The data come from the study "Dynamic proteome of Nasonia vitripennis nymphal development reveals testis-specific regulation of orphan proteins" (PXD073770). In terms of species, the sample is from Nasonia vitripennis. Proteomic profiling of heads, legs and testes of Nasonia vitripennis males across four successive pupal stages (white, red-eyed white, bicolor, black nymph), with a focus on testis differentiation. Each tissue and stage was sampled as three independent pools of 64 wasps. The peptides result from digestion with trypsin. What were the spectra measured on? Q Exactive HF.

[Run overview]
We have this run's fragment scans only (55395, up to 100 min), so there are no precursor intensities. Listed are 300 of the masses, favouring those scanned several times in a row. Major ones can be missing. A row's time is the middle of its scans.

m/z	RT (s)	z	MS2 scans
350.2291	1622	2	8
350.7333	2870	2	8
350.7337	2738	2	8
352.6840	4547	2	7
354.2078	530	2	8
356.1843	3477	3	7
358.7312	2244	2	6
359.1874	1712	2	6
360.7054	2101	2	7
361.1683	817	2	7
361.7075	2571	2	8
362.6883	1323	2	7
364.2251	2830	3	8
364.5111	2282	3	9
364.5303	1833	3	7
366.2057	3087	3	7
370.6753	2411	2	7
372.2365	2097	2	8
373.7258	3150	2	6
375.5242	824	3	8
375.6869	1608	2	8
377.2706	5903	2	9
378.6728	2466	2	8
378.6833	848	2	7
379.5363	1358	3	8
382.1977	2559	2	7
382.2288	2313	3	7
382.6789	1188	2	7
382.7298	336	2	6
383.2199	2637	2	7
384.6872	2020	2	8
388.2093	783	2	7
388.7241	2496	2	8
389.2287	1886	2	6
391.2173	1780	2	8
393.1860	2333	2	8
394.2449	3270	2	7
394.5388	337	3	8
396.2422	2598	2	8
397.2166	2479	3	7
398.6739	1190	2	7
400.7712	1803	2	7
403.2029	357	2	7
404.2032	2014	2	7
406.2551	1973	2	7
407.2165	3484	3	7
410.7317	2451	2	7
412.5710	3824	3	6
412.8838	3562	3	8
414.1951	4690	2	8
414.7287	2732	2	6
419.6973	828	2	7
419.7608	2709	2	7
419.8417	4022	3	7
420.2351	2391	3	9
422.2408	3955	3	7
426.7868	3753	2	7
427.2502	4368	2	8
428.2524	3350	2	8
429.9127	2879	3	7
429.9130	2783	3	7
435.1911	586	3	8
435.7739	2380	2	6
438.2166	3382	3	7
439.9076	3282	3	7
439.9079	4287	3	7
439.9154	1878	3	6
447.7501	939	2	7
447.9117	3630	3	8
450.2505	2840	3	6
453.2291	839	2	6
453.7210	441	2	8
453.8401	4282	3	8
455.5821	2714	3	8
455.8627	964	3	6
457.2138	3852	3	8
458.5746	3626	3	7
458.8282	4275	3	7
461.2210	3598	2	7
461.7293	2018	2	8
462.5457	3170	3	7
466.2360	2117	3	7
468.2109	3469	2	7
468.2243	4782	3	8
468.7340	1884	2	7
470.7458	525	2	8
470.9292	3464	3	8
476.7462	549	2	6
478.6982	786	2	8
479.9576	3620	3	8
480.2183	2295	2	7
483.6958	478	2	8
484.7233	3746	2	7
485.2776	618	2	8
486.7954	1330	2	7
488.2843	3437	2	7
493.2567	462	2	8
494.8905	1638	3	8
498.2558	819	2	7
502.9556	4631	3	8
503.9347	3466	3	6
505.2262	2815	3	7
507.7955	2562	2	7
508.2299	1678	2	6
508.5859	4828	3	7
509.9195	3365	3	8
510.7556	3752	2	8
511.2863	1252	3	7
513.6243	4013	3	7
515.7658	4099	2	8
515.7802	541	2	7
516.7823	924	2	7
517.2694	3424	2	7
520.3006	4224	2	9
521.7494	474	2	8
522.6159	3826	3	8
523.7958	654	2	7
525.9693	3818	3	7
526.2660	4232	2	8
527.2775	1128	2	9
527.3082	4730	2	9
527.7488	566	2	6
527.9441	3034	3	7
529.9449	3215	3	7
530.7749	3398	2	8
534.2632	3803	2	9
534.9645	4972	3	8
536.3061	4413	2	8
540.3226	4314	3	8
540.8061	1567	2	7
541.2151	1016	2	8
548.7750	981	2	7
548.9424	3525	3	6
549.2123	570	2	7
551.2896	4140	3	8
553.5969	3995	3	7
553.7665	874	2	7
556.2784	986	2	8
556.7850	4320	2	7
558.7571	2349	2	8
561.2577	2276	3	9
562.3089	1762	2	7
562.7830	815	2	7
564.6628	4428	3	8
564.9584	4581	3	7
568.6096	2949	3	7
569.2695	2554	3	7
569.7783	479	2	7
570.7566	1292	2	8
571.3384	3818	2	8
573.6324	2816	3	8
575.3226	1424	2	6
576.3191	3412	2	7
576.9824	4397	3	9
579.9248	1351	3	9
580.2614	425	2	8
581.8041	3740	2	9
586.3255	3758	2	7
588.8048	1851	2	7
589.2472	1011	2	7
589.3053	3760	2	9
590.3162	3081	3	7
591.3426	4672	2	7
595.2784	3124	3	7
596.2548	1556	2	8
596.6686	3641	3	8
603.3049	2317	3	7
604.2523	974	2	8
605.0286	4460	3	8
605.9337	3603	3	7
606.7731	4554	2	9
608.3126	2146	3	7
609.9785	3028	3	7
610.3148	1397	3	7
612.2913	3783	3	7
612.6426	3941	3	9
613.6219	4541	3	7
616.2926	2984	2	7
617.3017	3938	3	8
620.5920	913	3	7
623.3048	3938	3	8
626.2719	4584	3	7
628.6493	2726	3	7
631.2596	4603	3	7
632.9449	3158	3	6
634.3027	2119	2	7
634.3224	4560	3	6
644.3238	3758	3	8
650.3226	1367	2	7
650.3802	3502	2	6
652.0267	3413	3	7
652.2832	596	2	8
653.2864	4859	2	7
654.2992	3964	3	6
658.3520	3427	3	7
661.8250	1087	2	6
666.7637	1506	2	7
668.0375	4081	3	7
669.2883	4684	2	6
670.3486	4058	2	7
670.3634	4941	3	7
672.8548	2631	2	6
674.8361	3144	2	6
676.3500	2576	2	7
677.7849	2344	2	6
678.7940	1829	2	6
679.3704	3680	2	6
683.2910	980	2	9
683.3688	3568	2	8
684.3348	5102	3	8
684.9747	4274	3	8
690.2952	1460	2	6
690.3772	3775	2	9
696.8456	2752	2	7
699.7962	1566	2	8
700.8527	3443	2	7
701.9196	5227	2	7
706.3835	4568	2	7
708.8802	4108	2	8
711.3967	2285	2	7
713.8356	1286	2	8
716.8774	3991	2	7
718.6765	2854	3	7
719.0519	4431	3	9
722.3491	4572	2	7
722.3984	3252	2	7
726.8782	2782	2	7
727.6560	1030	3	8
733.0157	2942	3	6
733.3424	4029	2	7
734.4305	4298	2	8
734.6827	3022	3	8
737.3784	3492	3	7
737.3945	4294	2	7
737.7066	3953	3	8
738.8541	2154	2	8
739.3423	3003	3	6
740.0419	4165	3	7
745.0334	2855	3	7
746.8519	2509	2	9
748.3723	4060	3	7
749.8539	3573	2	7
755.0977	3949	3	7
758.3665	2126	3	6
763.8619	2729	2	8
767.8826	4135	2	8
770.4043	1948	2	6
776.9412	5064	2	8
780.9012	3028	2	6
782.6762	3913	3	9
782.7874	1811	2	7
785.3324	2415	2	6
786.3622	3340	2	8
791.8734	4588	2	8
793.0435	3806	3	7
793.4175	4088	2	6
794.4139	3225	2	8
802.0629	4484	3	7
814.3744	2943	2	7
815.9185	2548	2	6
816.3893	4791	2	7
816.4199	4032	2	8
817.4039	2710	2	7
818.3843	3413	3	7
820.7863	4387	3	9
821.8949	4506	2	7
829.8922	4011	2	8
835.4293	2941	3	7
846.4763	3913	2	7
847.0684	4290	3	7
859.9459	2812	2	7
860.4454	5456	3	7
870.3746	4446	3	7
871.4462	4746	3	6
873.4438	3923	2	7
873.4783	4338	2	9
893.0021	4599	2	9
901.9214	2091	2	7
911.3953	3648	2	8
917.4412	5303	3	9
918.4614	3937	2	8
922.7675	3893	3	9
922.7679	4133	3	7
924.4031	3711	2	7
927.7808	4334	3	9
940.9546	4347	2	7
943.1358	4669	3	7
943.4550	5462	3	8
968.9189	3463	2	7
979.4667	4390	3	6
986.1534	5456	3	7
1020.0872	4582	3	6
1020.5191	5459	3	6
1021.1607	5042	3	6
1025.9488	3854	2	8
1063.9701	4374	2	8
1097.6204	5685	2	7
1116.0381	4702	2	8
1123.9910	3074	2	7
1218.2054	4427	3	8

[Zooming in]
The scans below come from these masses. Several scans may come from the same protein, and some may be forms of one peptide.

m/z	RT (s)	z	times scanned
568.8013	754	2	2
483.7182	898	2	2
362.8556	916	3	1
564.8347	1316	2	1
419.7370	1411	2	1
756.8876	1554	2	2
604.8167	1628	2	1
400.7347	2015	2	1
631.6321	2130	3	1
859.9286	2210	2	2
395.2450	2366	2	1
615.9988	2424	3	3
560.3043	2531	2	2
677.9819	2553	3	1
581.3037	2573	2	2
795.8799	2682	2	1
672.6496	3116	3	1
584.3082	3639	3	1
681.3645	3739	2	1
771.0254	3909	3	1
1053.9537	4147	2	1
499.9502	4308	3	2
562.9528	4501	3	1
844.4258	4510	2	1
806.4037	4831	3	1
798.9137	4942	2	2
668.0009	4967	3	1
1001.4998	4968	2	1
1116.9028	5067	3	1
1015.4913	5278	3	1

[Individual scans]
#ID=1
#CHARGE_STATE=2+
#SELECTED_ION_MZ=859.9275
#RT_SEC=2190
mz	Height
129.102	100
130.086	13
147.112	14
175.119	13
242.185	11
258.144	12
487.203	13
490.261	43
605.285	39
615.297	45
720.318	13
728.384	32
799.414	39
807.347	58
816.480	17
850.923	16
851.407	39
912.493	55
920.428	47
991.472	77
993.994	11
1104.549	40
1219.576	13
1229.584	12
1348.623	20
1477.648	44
Peak labels:
147.112: y1 +K
490.261: y4 +TNQ
605.285: y5 +D
720.318: y6 +D
807.347: y7 +S
920.428: y8 +L
991.472: y9 +A
1104.549: y10 +I
1219.576: y11 +D
1348.623: y12 +E
1477.648: y13 +E
242.185: b2 +KL
615.297: b5 +EED
728.384: b6 +I
799.414: b7 +A
912.493: b8 +L
1229.584: b11 +SDD
129.102: y1-H2O
130.086: y1-NH3
258.144: y2-NH3
850.923: parent-H2O 2+
851.407: parent-NH3 2+
487.203: internal-LEED
Peptide candidates:
1. KLEEDIALSDDTNQK: near certain

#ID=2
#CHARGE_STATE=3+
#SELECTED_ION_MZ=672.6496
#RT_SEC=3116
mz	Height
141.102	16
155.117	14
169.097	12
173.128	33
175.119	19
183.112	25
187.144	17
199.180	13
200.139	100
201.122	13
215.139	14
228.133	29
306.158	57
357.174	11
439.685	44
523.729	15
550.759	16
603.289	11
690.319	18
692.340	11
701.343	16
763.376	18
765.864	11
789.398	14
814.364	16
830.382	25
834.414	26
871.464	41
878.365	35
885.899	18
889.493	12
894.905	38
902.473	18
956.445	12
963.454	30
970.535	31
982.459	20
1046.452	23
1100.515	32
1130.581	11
Peak labels:
175.119: y1 +R
306.158: y2 +M
763.376: y6
834.414: y7 +A
963.454: y8 +E
1100.515: y9 +H
550.759: y9 2+
701.343: y12 2+ +TSL
765.864: y13 2+ +E
830.382: y14 2+ +E
894.905: y15 2+ +E
228.133: b2 +NL
357.174: b3 +E
692.340: y12-H2O 2+
885.899: y15-H2O 2+
200.139: a2
173.128: internal-SL-CO
183.112: internal-SL-H2O
187.144: internal-TL-CO
201.122: internal-SL
215.139: internal-TL
Peptide candidates:
1. NLEEETSLHEATLQDMR: near certain

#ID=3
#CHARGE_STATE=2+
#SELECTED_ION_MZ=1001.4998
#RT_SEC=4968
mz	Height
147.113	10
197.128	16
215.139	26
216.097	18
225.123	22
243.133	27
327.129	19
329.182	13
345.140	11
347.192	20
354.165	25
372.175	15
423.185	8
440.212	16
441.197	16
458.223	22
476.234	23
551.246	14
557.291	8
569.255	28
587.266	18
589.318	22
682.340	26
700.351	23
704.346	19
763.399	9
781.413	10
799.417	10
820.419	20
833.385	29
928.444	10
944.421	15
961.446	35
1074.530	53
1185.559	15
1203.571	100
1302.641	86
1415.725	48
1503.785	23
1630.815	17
Peak labels:
147.113: y1 +K
347.192: y3 +AE
476.234: y4 +E
589.318: y5 +L
704.346: y6 +D
833.385: y7 +E
961.446: y8 +Q
1074.530: y9 +L
1203.571: y10 +E
1302.641: y11 +V
1415.725: y12 +L
1630.815: y14 +SQ
243.133: b2 +EL
372.175: b3 +E
587.266: b5 +SQ
700.351: b6 +L
799.417: b7 +V
329.182: y3-H2O
458.223: y4-H2O
944.421: y8-NH3
1185.559: y10-H2O
225.123: b2-H2O
354.165: b3-H2O
441.197: b4-H2O
569.255: b5-H2O
682.340: b6-H2O
781.413: b7-H2O
215.139: a2
216.097: internal-SQ
327.129: internal-ESQ-H2O
345.140: internal-ESQ
Peptide candidates:
1. ELESQLVELQEDLEAEK: near certain

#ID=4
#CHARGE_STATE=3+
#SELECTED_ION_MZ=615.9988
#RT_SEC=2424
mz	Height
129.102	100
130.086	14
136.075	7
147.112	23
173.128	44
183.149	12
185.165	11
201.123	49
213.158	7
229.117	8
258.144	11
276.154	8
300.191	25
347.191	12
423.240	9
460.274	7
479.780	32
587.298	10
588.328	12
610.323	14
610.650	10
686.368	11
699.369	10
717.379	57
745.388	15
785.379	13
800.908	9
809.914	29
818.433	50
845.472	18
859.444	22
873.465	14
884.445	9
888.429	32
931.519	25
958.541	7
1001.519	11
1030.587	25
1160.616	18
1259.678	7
Peak labels:
147.112: y1 +K
276.154: y2 +E
347.191: y3 +A
460.274: y4 +L
588.328: y5 +Q
717.379: y6 +E
845.472: y7 +K
423.240: y7 2+
958.541: y8 +L
479.780: y8 2+
1160.616: y10 +SD
1259.678: y11 +V
745.388: y13 2+ +TE
809.914: y14 2+ +E
859.444: y15 2+ +V
587.298: b5
686.368: b6 +V
888.429: b8 +SD
1001.519: b9 +L
129.102: y1-H2O
130.086: y1-NH3
258.144: y2-H2O
699.369: y6-H2O
800.908: y14-H2O 2+
610.323: parent-NH3 3+
201.123: internal-VE-CO
229.117: internal-VE
Peptide candidates:
1. KVETEVSDLKEQLAEK: near certain

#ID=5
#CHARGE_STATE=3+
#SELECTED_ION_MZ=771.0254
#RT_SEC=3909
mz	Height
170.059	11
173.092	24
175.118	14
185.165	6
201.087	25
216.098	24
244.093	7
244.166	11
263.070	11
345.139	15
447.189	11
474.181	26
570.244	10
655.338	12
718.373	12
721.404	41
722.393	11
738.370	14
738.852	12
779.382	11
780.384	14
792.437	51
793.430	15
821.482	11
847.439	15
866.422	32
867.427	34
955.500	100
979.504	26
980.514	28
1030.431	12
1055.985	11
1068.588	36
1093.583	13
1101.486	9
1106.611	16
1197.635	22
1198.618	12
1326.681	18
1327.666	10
Peak labels: none
Peptide candidates: no reliable match

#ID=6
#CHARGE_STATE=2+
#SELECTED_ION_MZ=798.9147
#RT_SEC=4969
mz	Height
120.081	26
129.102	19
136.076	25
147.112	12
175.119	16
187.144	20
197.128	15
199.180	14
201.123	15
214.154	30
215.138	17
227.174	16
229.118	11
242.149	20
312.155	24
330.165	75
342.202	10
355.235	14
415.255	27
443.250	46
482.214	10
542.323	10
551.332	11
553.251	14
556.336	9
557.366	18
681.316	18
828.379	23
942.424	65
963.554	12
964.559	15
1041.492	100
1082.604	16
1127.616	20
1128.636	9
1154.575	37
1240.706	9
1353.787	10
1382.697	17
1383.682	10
Peak labels:
175.119: y1 +R
482.214: y3 +FC(+57.02)
553.251: y4 +A
681.316: y5 +Q
828.379: y6 +F
942.424: y7 +N
1041.492: y8 +V
1154.575: y9 +I
1382.697: y11 +DL
215.138: b2 +IT
330.165: b3 +D
443.250: b4 +L
556.336: b5 +I
197.128: b2-H2O
312.155: b3-H2O
187.144: a2
415.255: a4
199.180: internal-LI-CO
201.123: internal-DL-CO
227.174: internal-LI
229.118: internal-DL
342.202: internal-DLI
120.081: imm F
Peptide candidates:
1. ITDLIVNFQAFC(+57.02)R: near certain

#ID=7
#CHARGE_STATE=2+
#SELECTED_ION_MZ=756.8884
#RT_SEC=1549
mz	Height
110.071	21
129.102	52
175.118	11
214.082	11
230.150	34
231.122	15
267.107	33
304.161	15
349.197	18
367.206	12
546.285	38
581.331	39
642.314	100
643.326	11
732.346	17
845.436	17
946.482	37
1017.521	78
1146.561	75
Peak labels:
175.118: y1 +R
304.161: y2 +E
546.285: y4 +LE
732.346: y6 +AD
845.436: y7 +I
946.482: y8 +T
1017.521: y9 +A
1146.561: y10 +E
642.314: y11 2+ +H
230.150: b2 +TK
367.206: b3 +H
349.197: b3-H2O
267.107: internal-HE
110.071: imm H
Peptide candidates:
1. TKHEATIADLEER: near certain

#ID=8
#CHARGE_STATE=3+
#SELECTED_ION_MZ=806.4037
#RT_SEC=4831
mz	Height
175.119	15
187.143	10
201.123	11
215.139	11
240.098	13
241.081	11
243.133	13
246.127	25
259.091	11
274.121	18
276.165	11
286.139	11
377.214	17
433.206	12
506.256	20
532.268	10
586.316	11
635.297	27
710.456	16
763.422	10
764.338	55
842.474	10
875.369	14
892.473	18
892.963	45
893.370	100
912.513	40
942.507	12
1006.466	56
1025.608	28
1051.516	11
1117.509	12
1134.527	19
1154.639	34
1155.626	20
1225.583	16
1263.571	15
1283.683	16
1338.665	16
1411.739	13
Peak labels:
175.119: y1 +R
276.165: y2 +T
377.214: y3 +T
506.256: y4 +E
635.297: y5 +E
764.338: y6 +E
1006.466: y8 +LE
1134.527: y9 +Q
1263.571: y10 +E
710.456: b6
912.513: b8 +SD
1025.608: b9 +L
1154.639: b10 +E
1283.683: b11 +E
1411.739: b12 +Q
875.369: y7-H2O
1117.509: y9-NH3
201.123: internal-IS
215.139: internal-LE-CO
241.081: internal-EE-H2O
243.133: internal-LE
259.091: internal-EE
Peptide candidates:
1. KLQLNISDLEEQLEEEETTR: near certain

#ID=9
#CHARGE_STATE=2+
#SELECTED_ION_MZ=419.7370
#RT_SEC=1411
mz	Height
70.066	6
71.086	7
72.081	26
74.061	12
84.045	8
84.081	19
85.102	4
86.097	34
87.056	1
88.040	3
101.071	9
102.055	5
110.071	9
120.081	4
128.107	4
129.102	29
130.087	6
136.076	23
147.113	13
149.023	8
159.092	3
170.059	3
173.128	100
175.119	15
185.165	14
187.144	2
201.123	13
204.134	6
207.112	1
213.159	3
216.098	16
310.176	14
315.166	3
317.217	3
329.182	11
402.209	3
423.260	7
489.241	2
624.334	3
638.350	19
Peak labels:
147.113: y1 +K
310.176: y2 +Y
423.260: y3 +L
638.350: y5 +SQ
201.123: b2 +TV
129.102: y1-H2O
130.087: y1-NH3
74.061: a1
173.128: a2
216.098: internal-SQ
315.166: internal-VSQ
329.182: internal-SQL
72.081: imm V
84.045: imm Q-NH3
84.081: imm K-NH3
86.097: imm L/I
101.071: imm Q
136.076: imm Y
Peptide candidates:
1. TVSQLYK: very likely

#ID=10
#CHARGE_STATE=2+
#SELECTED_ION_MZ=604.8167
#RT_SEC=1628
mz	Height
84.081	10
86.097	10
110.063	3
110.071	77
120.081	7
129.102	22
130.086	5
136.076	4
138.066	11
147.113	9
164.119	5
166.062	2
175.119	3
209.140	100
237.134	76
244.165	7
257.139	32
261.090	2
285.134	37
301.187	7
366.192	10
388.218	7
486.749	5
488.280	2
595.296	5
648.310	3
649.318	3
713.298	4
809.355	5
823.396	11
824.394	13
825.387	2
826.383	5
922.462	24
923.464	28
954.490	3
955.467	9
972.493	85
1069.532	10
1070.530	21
Peak labels:
147.113: y1 +K
488.280: y4 +NNL
648.310: y5 +C(+57.02)
972.493: y8 +PNL
486.749: y8 2+
237.134: b2 +HV
129.102: y1-H2O
130.086: y1-NH3
955.467: y8-NH3
209.140: a2
713.298: internal-PNLC(+57.02)NN
84.081: imm K-NH3
86.097: imm L/I
110.071: imm H
Peptide candidates:
1. HVPNLC(+57.02)NNLK: very likely
Further peaks fit a co-eluting peptide: HFVSSNFSGPK (2+, m/z 603.80): y2 244.165, b2 285.134, y3 301.187, y4 388.218, y8 823.396, y9 922.462, y10 1069.532

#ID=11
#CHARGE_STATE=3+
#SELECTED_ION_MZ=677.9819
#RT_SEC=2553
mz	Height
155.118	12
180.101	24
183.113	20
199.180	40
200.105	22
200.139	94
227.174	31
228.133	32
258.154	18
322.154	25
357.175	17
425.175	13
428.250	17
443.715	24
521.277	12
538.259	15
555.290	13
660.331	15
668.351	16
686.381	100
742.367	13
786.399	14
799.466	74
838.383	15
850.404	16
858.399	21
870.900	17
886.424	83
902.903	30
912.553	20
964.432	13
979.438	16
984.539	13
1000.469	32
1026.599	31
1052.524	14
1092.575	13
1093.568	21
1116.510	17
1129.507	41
Compared with scan 2, this peptide measures about 16.00 Da heavier. Recurring here: that scan's b2 and b3. Moved by the same mass, divided by the ion's charge: that scan's y2 to 322.154, y7 to 850.404, y8 to 979.438, y9 to 1116.510, y14 2+ to 838.383.
Peak labels:
322.154: y2 +M(+15.99)R
850.404: y7
979.438: y8 +E
1116.510: y9 +H
838.383: y14 2+
902.903: y15 2+ +E
228.133: b2 +NL
357.175: b3 +E
258.154: y2-CH4SO
870.900: y15-CH4SO 2+
200.139: a2
Peptide candidates:
1. NLEEETSLHEATLQDM(+15.99)R: very likely
Further peaks fit a co-eluting peptide: GAAQNIIPAATGAAK (2+, m/z 677.38): b6 555.290, y8 686.381, y9 799.466, y10 912.553

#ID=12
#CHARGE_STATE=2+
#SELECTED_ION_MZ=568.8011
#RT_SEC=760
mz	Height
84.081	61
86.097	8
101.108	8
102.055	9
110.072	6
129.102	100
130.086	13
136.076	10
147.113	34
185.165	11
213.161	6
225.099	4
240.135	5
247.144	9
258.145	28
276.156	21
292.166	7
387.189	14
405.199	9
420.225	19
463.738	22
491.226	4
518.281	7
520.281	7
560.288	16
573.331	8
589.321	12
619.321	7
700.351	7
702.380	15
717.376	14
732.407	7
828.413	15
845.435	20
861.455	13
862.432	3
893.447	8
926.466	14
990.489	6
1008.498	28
Peak labels:
147.113: y1 +K
276.156: y2 +E
405.199: y3 +E
518.281: y4 +I
589.321: y5 +A
717.376: y6 +Q
845.435: y7 +Q
1008.498: y8 +Y
292.166: b2 +KY
420.225: b3 +Q
619.321: b5 +QA
732.407: b6 +I
861.455: b7 +E
990.489: b8 +E
129.102: y1-H2O
130.086: y1-NH3
258.145: y2-H2O
387.189: y3-H2O
700.351: y6-NH3
828.413: y7-NH3
101.108: a1
560.288: parent-NH3 2+
491.226: internal-YQQA
84.081: imm K-NH3
86.097: imm L/I
102.055: imm E
136.076: imm Y
Peptide candidates:
1. KYQQAIEEK: near certain

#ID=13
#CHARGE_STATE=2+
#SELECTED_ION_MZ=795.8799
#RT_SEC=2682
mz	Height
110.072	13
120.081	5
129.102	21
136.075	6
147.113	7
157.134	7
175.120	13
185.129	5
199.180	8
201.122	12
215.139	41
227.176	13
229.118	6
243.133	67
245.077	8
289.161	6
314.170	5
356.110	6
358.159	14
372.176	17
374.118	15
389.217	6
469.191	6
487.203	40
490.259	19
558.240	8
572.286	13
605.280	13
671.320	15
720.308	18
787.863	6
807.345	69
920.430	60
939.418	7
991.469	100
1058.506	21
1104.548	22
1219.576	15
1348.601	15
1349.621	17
Against scan 1, the neutral mass is about 128.10 Da lighter. The peaks in common include that scan's y5, y6, y7, y8, y9, y10, y11 and y12. Moved by the same mass: scan 1's b5 to 487.203 (b4 here), b7 to 671.320 (b6 here).
Peak labels:
147.113: y1 +K
389.217: y3 +NQ
490.259: y4 +T
605.280: y5 +D
720.308: y6 +D
807.345: y7 +S
920.430: y8 +L
991.469: y9 +A
1104.548: y10 +I
1219.576: y11 +D
1348.601: y12 +E
243.133: b2 +LE
372.176: b3 +E
487.203: b4 +D
671.320: b6 +IA
129.102: y1-H2O
469.191: b4-H2O
215.139: a2
157.134: internal-IA-CO
185.129: internal-IA
201.122: internal-LS
229.118: internal-DI
245.077: internal-ED
356.110: internal-EED-H2O
358.159: internal-EDI
374.118: internal-EED
Peptide candidates:
1. LEEDIALSDDTNQK: near certain

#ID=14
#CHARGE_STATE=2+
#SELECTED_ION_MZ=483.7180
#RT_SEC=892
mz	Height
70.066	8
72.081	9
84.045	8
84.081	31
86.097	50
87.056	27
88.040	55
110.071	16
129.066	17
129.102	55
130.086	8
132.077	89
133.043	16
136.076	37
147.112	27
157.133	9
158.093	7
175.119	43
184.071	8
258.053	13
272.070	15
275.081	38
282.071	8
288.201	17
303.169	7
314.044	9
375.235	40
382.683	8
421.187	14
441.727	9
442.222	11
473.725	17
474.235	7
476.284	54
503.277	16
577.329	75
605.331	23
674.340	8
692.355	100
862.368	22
Peak labels:
175.119: y1 +R
288.201: y2 +L
375.235: y3 +S
476.284: y4 +T
577.329: y5 +T
692.355: y6 +D
275.081: b2 +NC(+57.02)
158.093: y1-NH3
674.340: y6-H2O
258.053: b2-NH3
87.056: a1
86.097: imm L/I
88.040: imm D
133.043: imm C(cam)
Peptide candidates:
1. NC(+57.02)DTTSLR: near certain

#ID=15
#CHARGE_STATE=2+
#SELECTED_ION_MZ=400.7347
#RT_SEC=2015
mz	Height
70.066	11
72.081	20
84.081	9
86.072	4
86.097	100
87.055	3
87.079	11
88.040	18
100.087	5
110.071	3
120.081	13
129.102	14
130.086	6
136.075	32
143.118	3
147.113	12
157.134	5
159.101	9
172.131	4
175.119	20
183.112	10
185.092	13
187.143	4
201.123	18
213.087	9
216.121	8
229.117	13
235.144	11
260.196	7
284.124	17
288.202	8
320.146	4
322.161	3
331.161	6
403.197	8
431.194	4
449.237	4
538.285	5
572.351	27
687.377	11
Peak labels:
175.119: y1 +R
288.202: y2 +I
572.351: y5 +GNI
687.377: y6 +D
229.117: b2 +LD
201.123: a2
86.097: imm L/I
87.055: imm N
88.040: imm D
Peptide candidates:
1. LDGNIIR: very likely

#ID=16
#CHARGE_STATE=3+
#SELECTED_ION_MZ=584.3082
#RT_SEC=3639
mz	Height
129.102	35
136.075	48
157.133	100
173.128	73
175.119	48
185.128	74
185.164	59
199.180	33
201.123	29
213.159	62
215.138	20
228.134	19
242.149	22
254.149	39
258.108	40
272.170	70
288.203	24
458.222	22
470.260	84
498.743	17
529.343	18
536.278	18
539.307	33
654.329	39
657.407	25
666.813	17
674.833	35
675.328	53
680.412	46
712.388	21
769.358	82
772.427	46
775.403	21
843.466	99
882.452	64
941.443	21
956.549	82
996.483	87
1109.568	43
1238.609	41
Peak labels:
175.119: y1 +R
288.203: y2 +L
539.307: y4 +NH
654.329: y5 +D
769.358: y6 +D
996.483: y8 +NL
498.743: y8 2+
1109.568: y9 +L
1238.609: y10 +E
185.128: b2 +LA
674.833: y11-H2O 2+
675.328: y11-NH3 2+
254.149: b3-H2O
157.133: a2
173.128: internal-SL-CO
201.123: internal-SL
228.134: internal-LN
242.149: internal-LQ
258.108: internal-QE
458.222: internal-SLQE
470.260: internal-ELNL
Peptide candidates:
1. LASLQELNLDDNHLR: near certain

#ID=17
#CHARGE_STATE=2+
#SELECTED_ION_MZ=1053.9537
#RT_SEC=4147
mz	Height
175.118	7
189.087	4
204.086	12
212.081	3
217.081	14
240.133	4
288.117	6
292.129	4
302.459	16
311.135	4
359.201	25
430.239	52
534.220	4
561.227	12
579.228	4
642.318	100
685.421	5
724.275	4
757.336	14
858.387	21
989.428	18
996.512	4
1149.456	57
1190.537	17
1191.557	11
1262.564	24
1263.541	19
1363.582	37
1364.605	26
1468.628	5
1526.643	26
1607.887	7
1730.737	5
Peak labels: none
Peptide candidates: unassigned

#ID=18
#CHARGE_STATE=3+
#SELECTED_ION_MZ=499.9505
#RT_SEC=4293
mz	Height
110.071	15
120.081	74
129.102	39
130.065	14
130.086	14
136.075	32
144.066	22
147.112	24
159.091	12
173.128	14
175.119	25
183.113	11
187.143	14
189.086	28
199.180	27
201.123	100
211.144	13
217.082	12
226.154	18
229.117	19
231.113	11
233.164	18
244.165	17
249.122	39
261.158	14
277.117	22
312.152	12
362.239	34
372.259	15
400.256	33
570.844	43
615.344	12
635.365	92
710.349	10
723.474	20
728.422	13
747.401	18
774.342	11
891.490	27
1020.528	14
Peak labels:
175.119: y1 +R
570.844: y10 2+
635.365: y11 2+ +E
229.117: b2 +DL
201.123: a2
Peptide candidates:
1. DLEALRLDGNIIR: toss-up

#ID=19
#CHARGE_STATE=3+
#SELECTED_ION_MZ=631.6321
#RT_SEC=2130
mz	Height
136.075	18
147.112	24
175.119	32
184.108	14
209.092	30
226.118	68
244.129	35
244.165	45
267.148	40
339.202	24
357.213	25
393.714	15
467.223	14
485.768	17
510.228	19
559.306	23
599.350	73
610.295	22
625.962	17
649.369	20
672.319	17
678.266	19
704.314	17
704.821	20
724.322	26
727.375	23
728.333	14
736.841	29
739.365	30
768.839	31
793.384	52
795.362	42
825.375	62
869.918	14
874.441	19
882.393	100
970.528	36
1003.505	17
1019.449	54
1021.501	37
Peak labels:
175.119: y1 +R
467.223: y3 +YE
724.322: y5 +QE
795.362: y6 +A
882.393: y7 +S
1019.449: y8 +H
510.228: y8 2+
704.314: y11 2+ +M(+15.99)QL
768.839: y12 2+ +E
825.375: y13 2+ +L
244.129: b2 +DK
357.213: b3 +L
874.441: b7
672.319: y11-CH4SO 2+
736.841: y12-CH4SO 2+
793.384: y13-CH4SO 2+
226.118: b2-H2O
339.202: b3-H2O
704.821: b12-H2O 2+
610.295: parent-CH4SO 3+
625.962: parent-NH3 3+
136.075: imm Y
Peptide candidates:
1. DKLEM(+15.99)QLHSAQEYER: near certain

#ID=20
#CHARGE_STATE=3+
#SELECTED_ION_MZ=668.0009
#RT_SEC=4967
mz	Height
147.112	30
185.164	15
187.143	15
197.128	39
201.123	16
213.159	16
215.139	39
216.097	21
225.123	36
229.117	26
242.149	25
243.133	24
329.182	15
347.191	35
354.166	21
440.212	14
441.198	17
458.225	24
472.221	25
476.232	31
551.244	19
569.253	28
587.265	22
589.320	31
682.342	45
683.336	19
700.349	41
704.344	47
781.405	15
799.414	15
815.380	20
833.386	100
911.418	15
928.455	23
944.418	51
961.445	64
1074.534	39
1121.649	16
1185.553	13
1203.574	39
Same neutral mass as scan 3, at another charge and at about the same time. Recurring here: scan 3's y3, y4, y5, y6, y7, y8, y9 and y10.
Peak labels:
147.112: y1 +K
347.191: y3 +AE
476.232: y4 +E
589.320: y5 +L
704.344: y6 +D
833.386: y7 +E
961.445: y8 +Q
1074.534: y9 +L
1203.574: y10 +E
243.133: b2 +EL
587.265: b5 +ESQ
700.349: b6 +L
799.414: b7 +V
928.455: b8 +E
329.182: y3-H2O
458.225: y4-H2O
815.380: y7-H2O
944.418: y8-NH3
472.221: y8-H2O 2+
1185.553: y10-H2O
225.123: b2-H2O
354.166: b3-H2O
441.198: b4-H2O
569.253: b5-H2O
682.342: b6-H2O
781.405: b7-H2O
215.139: a2
185.164: internal-LV-CO
201.123: internal-VE-CO
213.159: internal-LV
216.097: internal-SQ
229.117: internal-VE
242.149: internal-QL
Peptide candidates:
1. ELESQLVELQEDLEAEK: near certain

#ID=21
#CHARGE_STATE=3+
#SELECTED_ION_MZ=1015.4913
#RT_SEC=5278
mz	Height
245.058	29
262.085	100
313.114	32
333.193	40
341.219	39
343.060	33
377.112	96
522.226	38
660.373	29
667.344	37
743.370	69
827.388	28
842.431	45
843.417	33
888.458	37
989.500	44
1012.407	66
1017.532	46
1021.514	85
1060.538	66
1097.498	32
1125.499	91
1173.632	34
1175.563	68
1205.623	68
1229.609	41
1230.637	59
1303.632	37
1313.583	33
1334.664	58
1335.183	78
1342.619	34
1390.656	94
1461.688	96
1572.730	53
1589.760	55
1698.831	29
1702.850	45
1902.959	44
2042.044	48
Peak labels:
333.193: y2 +WK
743.370: y5 +C(+57.02)HI
842.431: y6 +V
989.500: y7 +F
1060.538: y8 +A
1175.563: y9 +D
1303.632: y10 +Q
1390.656: y11 +S
1461.688: y12 +A
1589.760: y13 +Q
1702.850: y14 +L
1902.959: y16 +SL
1229.609: y21 2+
1334.664: y23 2+ +PL
262.085: b2 +NM(+15.99)
377.112: b3 +D
1342.619: b12
1572.730: y13-NH3
843.417: y14-NH3 2+
245.058: b2-NH3
313.114: b3-CH4SO
1125.499: b10-NH3
667.344: internal-PLNENV
Peptide candidates:
1. NM(+15.99)DPLNENVVSLLQASQDAFVC(+57.02)HIWK: near certain

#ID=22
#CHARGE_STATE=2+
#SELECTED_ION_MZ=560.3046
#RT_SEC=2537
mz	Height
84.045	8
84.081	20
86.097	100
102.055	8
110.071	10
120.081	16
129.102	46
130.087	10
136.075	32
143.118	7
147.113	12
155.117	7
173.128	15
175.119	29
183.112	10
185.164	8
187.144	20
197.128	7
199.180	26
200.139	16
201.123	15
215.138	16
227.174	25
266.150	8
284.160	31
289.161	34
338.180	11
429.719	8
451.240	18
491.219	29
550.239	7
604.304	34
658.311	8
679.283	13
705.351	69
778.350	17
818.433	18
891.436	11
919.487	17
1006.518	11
Peak labels:
175.119: y1 +R
289.161: y2 +N
491.219: y4 +SD
604.304: y5 +L
705.351: y6 +T
818.433: y7 +L
919.487: y8 +T
1006.518: y9 +S
201.123: b2 +LS
451.240: y8-H2O 2+
183.112: b2-H2O
284.160: b3-H2O
173.128: a2
187.144: internal-TL-CO
197.128: internal-TL-H2O
215.138: internal-TL
86.097: imm L/I
Peptide candidates:
1. LSTLTLSDNR: near certain

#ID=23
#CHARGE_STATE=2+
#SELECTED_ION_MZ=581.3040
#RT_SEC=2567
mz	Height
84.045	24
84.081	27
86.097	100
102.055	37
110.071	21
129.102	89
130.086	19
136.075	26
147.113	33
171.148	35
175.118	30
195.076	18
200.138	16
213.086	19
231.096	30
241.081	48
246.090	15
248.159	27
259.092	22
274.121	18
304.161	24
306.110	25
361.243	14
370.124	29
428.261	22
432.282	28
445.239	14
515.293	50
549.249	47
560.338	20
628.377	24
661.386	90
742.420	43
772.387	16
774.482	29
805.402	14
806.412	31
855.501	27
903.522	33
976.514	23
Peak labels:
147.113: y1 +K
248.159: y2 +T
361.243: y3 +L
432.282: y4 +A
560.338: y5 +Q
661.386: y6 +T
774.482: y7 +L
903.522: y8 +E
259.092: b2 +EE
129.102: y1-H2O
130.086: y1-NH3
241.081: b2-H2O
370.124: b3-H2O
102.055: a1
231.096: a2
84.045: imm E-H2O
84.081: imm K-NH3
86.097: imm L/I
Peptide candidates:
1. EEELTQALTK: near certain

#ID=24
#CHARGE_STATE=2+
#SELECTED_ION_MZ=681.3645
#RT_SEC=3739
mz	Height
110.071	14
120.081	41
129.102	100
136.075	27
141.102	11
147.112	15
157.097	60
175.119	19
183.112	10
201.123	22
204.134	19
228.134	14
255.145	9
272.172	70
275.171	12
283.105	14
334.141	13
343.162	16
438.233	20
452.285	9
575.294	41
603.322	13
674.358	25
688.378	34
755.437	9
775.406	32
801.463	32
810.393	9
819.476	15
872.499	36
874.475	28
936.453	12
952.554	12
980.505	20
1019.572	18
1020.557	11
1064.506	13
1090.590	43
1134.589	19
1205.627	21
Peak labels:
147.112: y1 +K
204.134: y2 +G
275.171: y3 +A
438.233: y4 +Y
575.294: y5 +H
688.378: y6 +I
801.463: y7 +I
872.499: y8 +A
1019.572: y9 +F
1134.589: y10 +D
1205.627: y11 +A
603.322: y11 2+
157.097: b2 +GV
228.134: b3 +A
343.162: b4 +D
674.358: b7 +FAI
129.102: a2
334.141: internal-ADF
110.071: imm H
120.081: imm F
136.075: imm Y
Peptide candidates:
1. GVADFAIIHYAGK: near certain

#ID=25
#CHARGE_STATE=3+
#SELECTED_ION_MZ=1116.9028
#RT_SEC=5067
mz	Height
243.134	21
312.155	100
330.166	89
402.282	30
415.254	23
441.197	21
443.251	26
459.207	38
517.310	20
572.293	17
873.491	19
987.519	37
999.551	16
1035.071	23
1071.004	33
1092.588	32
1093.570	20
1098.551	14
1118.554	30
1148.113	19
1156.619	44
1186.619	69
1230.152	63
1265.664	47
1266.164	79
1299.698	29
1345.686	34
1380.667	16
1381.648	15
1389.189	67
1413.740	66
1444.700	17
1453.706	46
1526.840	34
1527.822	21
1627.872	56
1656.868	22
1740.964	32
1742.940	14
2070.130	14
Peak labels:
402.282: y3 +VKR
517.310: y4 +D
873.491: y7 +NLE
987.519: y8 +N
1186.619: y10 +AQ
1299.698: y11 +L
1413.740: y12 +N
1526.840: y13 +L
1627.872: y14 +T
1740.964: y15 +L
999.551: y18 2+ +SGL
1035.071: y19 2+ +A
1092.588: y20 2+ +D
1156.619: y21 2+ +Q
1230.152: y22 2+ +F
1265.664: y23 2+ +A
1345.686: y24 2+ +C(+57.02)
1389.189: y25 2+ +S
1453.706: y26 2+ +E
330.166: b3 +ISE
443.251: b4 +I
572.293: b5 +E
1098.551: y9-NH3
1148.113: y21-NH3 2+
1380.667: y25-NH3 2+
1444.700: y26-H2O 2+
312.155: b3-H2O
415.254: a4
243.134: internal-EI
459.207: internal-SEIE
1266.164: y23 2+ iso1
Peptide candidates:
1. ISEIESC(+57.02)AFQDASGLLTLNLAQNNLEDVKR: very likely

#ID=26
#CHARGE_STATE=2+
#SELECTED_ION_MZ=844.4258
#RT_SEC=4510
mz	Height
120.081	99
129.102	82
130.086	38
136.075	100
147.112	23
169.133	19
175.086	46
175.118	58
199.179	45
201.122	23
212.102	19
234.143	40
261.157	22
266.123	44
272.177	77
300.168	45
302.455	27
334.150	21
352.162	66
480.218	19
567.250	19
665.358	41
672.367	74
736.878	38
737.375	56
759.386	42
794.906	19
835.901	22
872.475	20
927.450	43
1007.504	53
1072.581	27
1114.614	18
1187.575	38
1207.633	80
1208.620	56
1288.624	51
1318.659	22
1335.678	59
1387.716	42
Peak labels:
175.118: y1 +R
665.358: y5
1007.504: y8 +NLD
1207.633: y10 +SI
1335.678: y11 +Q
736.878: y12 2+ +H
352.162: b3 +DVH
480.218: b4 +Q
567.250: b5 +S
1318.659: y11-NH3
334.150: b3-H2O
120.081: imm F
737.375: y12 2+ iso1
Peptide candidates:
1. DVHQSINLDTFLER via the M+1 peak: near certain

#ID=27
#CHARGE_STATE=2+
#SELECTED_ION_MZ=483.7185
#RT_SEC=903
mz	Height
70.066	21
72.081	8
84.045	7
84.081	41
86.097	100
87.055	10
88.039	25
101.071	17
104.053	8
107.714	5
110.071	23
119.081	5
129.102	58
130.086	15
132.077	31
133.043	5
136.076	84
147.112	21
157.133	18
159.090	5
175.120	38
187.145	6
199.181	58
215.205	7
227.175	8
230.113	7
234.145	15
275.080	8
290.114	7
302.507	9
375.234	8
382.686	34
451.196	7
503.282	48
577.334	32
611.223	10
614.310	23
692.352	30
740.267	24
The same precursor as scan 14 and at about the same time. Shared peaks include that scan's b2, y1, y3, y5 and y6.
Peak labels:
175.120: y1 +R
375.234: y3 +SL
577.334: y5 +TT
692.352: y6 +D
275.080: b2 +NC(+57.02)
87.055: a1
86.097: imm L/I
88.039: imm D
133.043: imm C(cam)
Peptide candidates:
1. NC(+57.02)DTTSLR: very likely

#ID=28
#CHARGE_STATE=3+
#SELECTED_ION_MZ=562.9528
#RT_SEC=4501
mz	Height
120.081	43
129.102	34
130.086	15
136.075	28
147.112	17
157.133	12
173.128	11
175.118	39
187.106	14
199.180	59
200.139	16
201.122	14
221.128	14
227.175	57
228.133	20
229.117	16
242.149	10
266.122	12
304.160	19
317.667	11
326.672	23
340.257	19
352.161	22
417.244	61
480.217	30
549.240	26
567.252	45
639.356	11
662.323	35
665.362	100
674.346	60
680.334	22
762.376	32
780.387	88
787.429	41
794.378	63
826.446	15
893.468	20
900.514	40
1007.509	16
Peak labels:
175.118: y1 +R
304.160: y2 +E
417.244: y3 +L
665.362: y5 +TF
780.387: y6 +D
893.468: y7 +L
1007.509: y8 +N
352.161: b3 +DVH
480.217: b4 +Q
567.252: b5 +S
680.334: b6 +I
794.378: b7 +N
762.376: y6-H2O
549.240: b5-H2O
662.323: b6-H2O
187.106: a2
173.128: internal-SI-CO
200.139: internal-IN-CO
201.122: internal-SI
228.133: internal-IN
229.117: internal-LD
266.122: internal-HQ
120.081: imm F
Peptide candidates:
1. DVHQSINLDTFLER: near certain
Further peaks fit a co-eluting peptide: LLLLGLDNAGK (2+, m/z 563.84): y1 147.112, b2 227.175, b3 340.257, y7 674.346, y8 787.429, y9 900.514

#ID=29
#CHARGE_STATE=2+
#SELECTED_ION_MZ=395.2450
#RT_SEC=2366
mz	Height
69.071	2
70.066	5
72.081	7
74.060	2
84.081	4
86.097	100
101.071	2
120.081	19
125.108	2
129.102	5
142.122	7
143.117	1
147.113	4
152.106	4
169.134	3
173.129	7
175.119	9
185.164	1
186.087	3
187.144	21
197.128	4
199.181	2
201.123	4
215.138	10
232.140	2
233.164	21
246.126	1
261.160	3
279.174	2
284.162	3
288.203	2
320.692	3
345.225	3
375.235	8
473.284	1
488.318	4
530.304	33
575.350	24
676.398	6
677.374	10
Peak labels:
175.119: y1 +R
288.203: y2 +L
375.235: y3 +S
488.318: y4 +L
575.350: y5 +S
676.398: y6 +T
215.138: b2 +LT
279.174: y5-H2O 2+
197.128: b2-H2O
284.162: b3-H2O
187.144: a2
173.129: internal-SL-CO
201.123: internal-SL
74.060: imm T
86.097: imm L/I
Peptide candidates:
1. LTSLSLR: near certain

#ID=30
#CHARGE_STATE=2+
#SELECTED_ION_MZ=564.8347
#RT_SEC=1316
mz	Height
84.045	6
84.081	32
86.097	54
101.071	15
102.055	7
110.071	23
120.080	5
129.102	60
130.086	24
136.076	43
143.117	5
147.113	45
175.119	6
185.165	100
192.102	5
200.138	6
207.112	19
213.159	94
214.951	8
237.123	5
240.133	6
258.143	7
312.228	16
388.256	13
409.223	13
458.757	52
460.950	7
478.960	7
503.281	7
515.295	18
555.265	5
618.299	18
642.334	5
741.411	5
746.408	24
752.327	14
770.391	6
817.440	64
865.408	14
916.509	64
Peak labels:
147.113: y1 +K
388.256: y3 +IQ
503.281: y4 +D
746.408: y6 +KD
817.440: y7 +A
409.223: y7 2+
916.509: y8 +V
458.757: y8 2+
515.295: y9 2+ +L
213.159: b2 +VL
312.228: b3 +V
741.411: b7
129.102: y1-H2O
130.086: y1-NH3
258.143: y2-NH3
185.165: a2
200.138: internal-AK
84.045: imm Q-NH3
84.081: imm K-NH3
86.097: imm L/I
101.071: imm Q
Peptide candidates:
1. VLVAKDDIQK: near certain

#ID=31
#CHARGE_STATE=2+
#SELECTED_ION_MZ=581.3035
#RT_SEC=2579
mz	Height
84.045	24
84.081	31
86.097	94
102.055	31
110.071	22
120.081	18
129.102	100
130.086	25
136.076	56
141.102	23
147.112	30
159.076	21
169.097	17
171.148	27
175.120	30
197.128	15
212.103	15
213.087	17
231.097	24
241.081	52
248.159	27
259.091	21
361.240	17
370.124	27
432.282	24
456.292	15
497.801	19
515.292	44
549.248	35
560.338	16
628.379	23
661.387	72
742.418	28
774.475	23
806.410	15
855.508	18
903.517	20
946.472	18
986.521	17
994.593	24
Same precursor as scan 23 and at about the same time. Shared peaks include that scan's y1, y2, y3, y4, y5, y6, y7 and y8.
Peak labels:
147.112: y1 +K
248.159: y2 +T
361.240: y3 +L
432.282: y4 +A
560.338: y5 +Q
661.387: y6 +T
774.475: y7 +L
903.517: y8 +E
259.091: b2 +EE
129.102: y1-H2O
130.086: y1-NH3
241.081: b2-H2O
370.124: b3-H2O
102.055: a1
231.097: a2
84.045: imm E-H2O
84.081: imm K-NH3
86.097: imm L/I
Peptide candidates:
1. EEELTQALTK: near certain

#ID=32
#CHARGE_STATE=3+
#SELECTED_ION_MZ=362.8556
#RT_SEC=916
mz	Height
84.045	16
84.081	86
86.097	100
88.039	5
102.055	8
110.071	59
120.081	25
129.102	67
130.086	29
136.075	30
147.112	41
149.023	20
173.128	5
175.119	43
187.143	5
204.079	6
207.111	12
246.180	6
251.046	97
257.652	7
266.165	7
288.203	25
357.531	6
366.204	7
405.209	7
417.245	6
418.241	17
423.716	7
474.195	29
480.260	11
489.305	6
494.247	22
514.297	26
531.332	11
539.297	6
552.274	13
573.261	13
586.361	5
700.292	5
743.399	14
Peak labels:
175.119: y1 +R
288.203: y2 +L
417.245: y3 +E
514.297: y4 +P
257.652: y4 2+
494.247: y8 2+
573.261: b5
474.195: internal-DRSD
84.045: imm E-H2O
86.097: imm L/I
88.039: imm D
102.055: imm E
Peptide candidates:
1. VDRSDPELR: near certain

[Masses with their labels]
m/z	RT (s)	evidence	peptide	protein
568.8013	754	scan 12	KYQQAIEEK	Myosin heavy chain, non-muscle (A0A7M7PWB7)
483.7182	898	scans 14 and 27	NC(+57.02)DTTSLR	Uncharacterized protein (A0A7M7QHU2)
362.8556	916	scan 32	VDRSDPELR	Myosin heavy chain, non-muscle (A0A7M7PWB7)
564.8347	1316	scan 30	VLVAKDDIQK	Myosin heavy chain, non-muscle (A0A7M7PWB7)
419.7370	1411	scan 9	TVSQLYK	Myosin heavy chain, non-muscle (A0A7M7PWB7)
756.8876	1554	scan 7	TKHEATIADLEER	Myosin heavy chain, non-muscle (A0A7M7PWB7)
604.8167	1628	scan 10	HVPNLC(+57.02)NNLK	Uncharacterized protein (A0A7M7QHU2)
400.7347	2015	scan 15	LDGNIIR	Uncharacterized protein (A0A7M7QHU2)
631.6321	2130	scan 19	DKLEM(+15.99)QLHSAQEYER	Myosin heavy chain, non-muscle (A0A7M7PWB7)
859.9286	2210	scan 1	KLEEDIALSDDTNQK	Myosin heavy chain, non-muscle (A0A7M7PWB7)
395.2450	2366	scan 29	LTSLSLR	Uncharacterized protein (A0A7M7QHU2)
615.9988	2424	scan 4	KVETEVSDLKEQLAEK	Myosin heavy chain, non-muscle (A0A7M7PWB7)
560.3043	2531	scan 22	LSTLTLSDNR	Uncharacterized protein (A0A7M7QHU2)
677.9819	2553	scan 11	NLEEETSLHEATLQDM(+15.99)R	Myosin heavy chain, non-muscle (A0A7M7PWB7)
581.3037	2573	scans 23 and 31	EEELTQALTK	Myosin heavy chain, non-muscle (A0A7M7PWB7)
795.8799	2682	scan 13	LEEDIALSDDTNQK	Myosin heavy chain, non-muscle (A0A7M7PWB7)
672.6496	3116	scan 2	NLEEETSLHEATLQDMR	Myosin heavy chain, non-muscle (A0A7M7PWB7)
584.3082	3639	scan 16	LASLQELNLDDNHLR	Uncharacterized protein (A0A7M7QHU2)
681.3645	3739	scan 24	GVADFAIIHYAGK	Myosin heavy chain, non-muscle (A0A7M7PWB7)
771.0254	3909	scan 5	not assigned	-
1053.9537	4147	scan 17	not assigned	-
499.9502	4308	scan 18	DLEALRLDGNIIR (uncertain)	Uncharacterized protein (A0A7M7QHU2), if the peptide is right
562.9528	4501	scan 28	DVHQSINLDTFLER	Uncharacterized protein (A0A7M7QHU2)
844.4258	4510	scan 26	DVHQSINLDTFLER via the M+1 peak	Uncharacterized protein (A0A7M7QHU2)
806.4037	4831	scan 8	KLQLNISDLEEQLEEEETTR	Myosin heavy chain, non-muscle (A0A7M7PWB7)
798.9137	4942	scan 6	ITDLIVNFQAFC(+57.02)R	Myosin heavy chain, non-muscle (A0A7M7PWB7)
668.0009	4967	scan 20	ELESQLVELQEDLEAEK	Myosin heavy chain, non-muscle (A0A7M7PWB7)
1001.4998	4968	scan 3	ELESQLVELQEDLEAEK	Myosin heavy chain, non-muscle (A0A7M7PWB7)
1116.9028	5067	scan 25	ISEIESC(+57.02)AFQDASGLLTLNLAQNNLEDVKR	Uncharacterized protein (A0A7M7QHU2)
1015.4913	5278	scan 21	NM(+15.99)DPLNENVVSLLQASQDAFVC(+57.02)HIWK	Myosin heavy chain, non-muscle (A0A7M7PWB7)

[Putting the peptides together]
- Scans 1, 2, 3, 4, 6, 7, 8, 9, 11, 12, 13, 19, 20, 21, 23, 24, 30, 31 and 32: 16 peptides of Myosin heavy chain, non-muscle (A0A7M7PWB7). These scans cover residues 8-16, 73-82, 586-598, 610-635, 663-669, 797-809, 877-900, 958-977, 993-1007, 1041-1053, 1070-1085, 1100-1109, 1126-1142 and 1193-1209 of its 2009 residues.
- Scans 10, 14, 15, 16, 22, 25, 26, 27, 28 and 29: 8 peptides of Uncharacterized protein (A0A7M7QHU2). These scans cover residues 31-44, 234-240, 246-253, 260-299 and 305-336 of its 492 residues. Scan 18 may belong here too.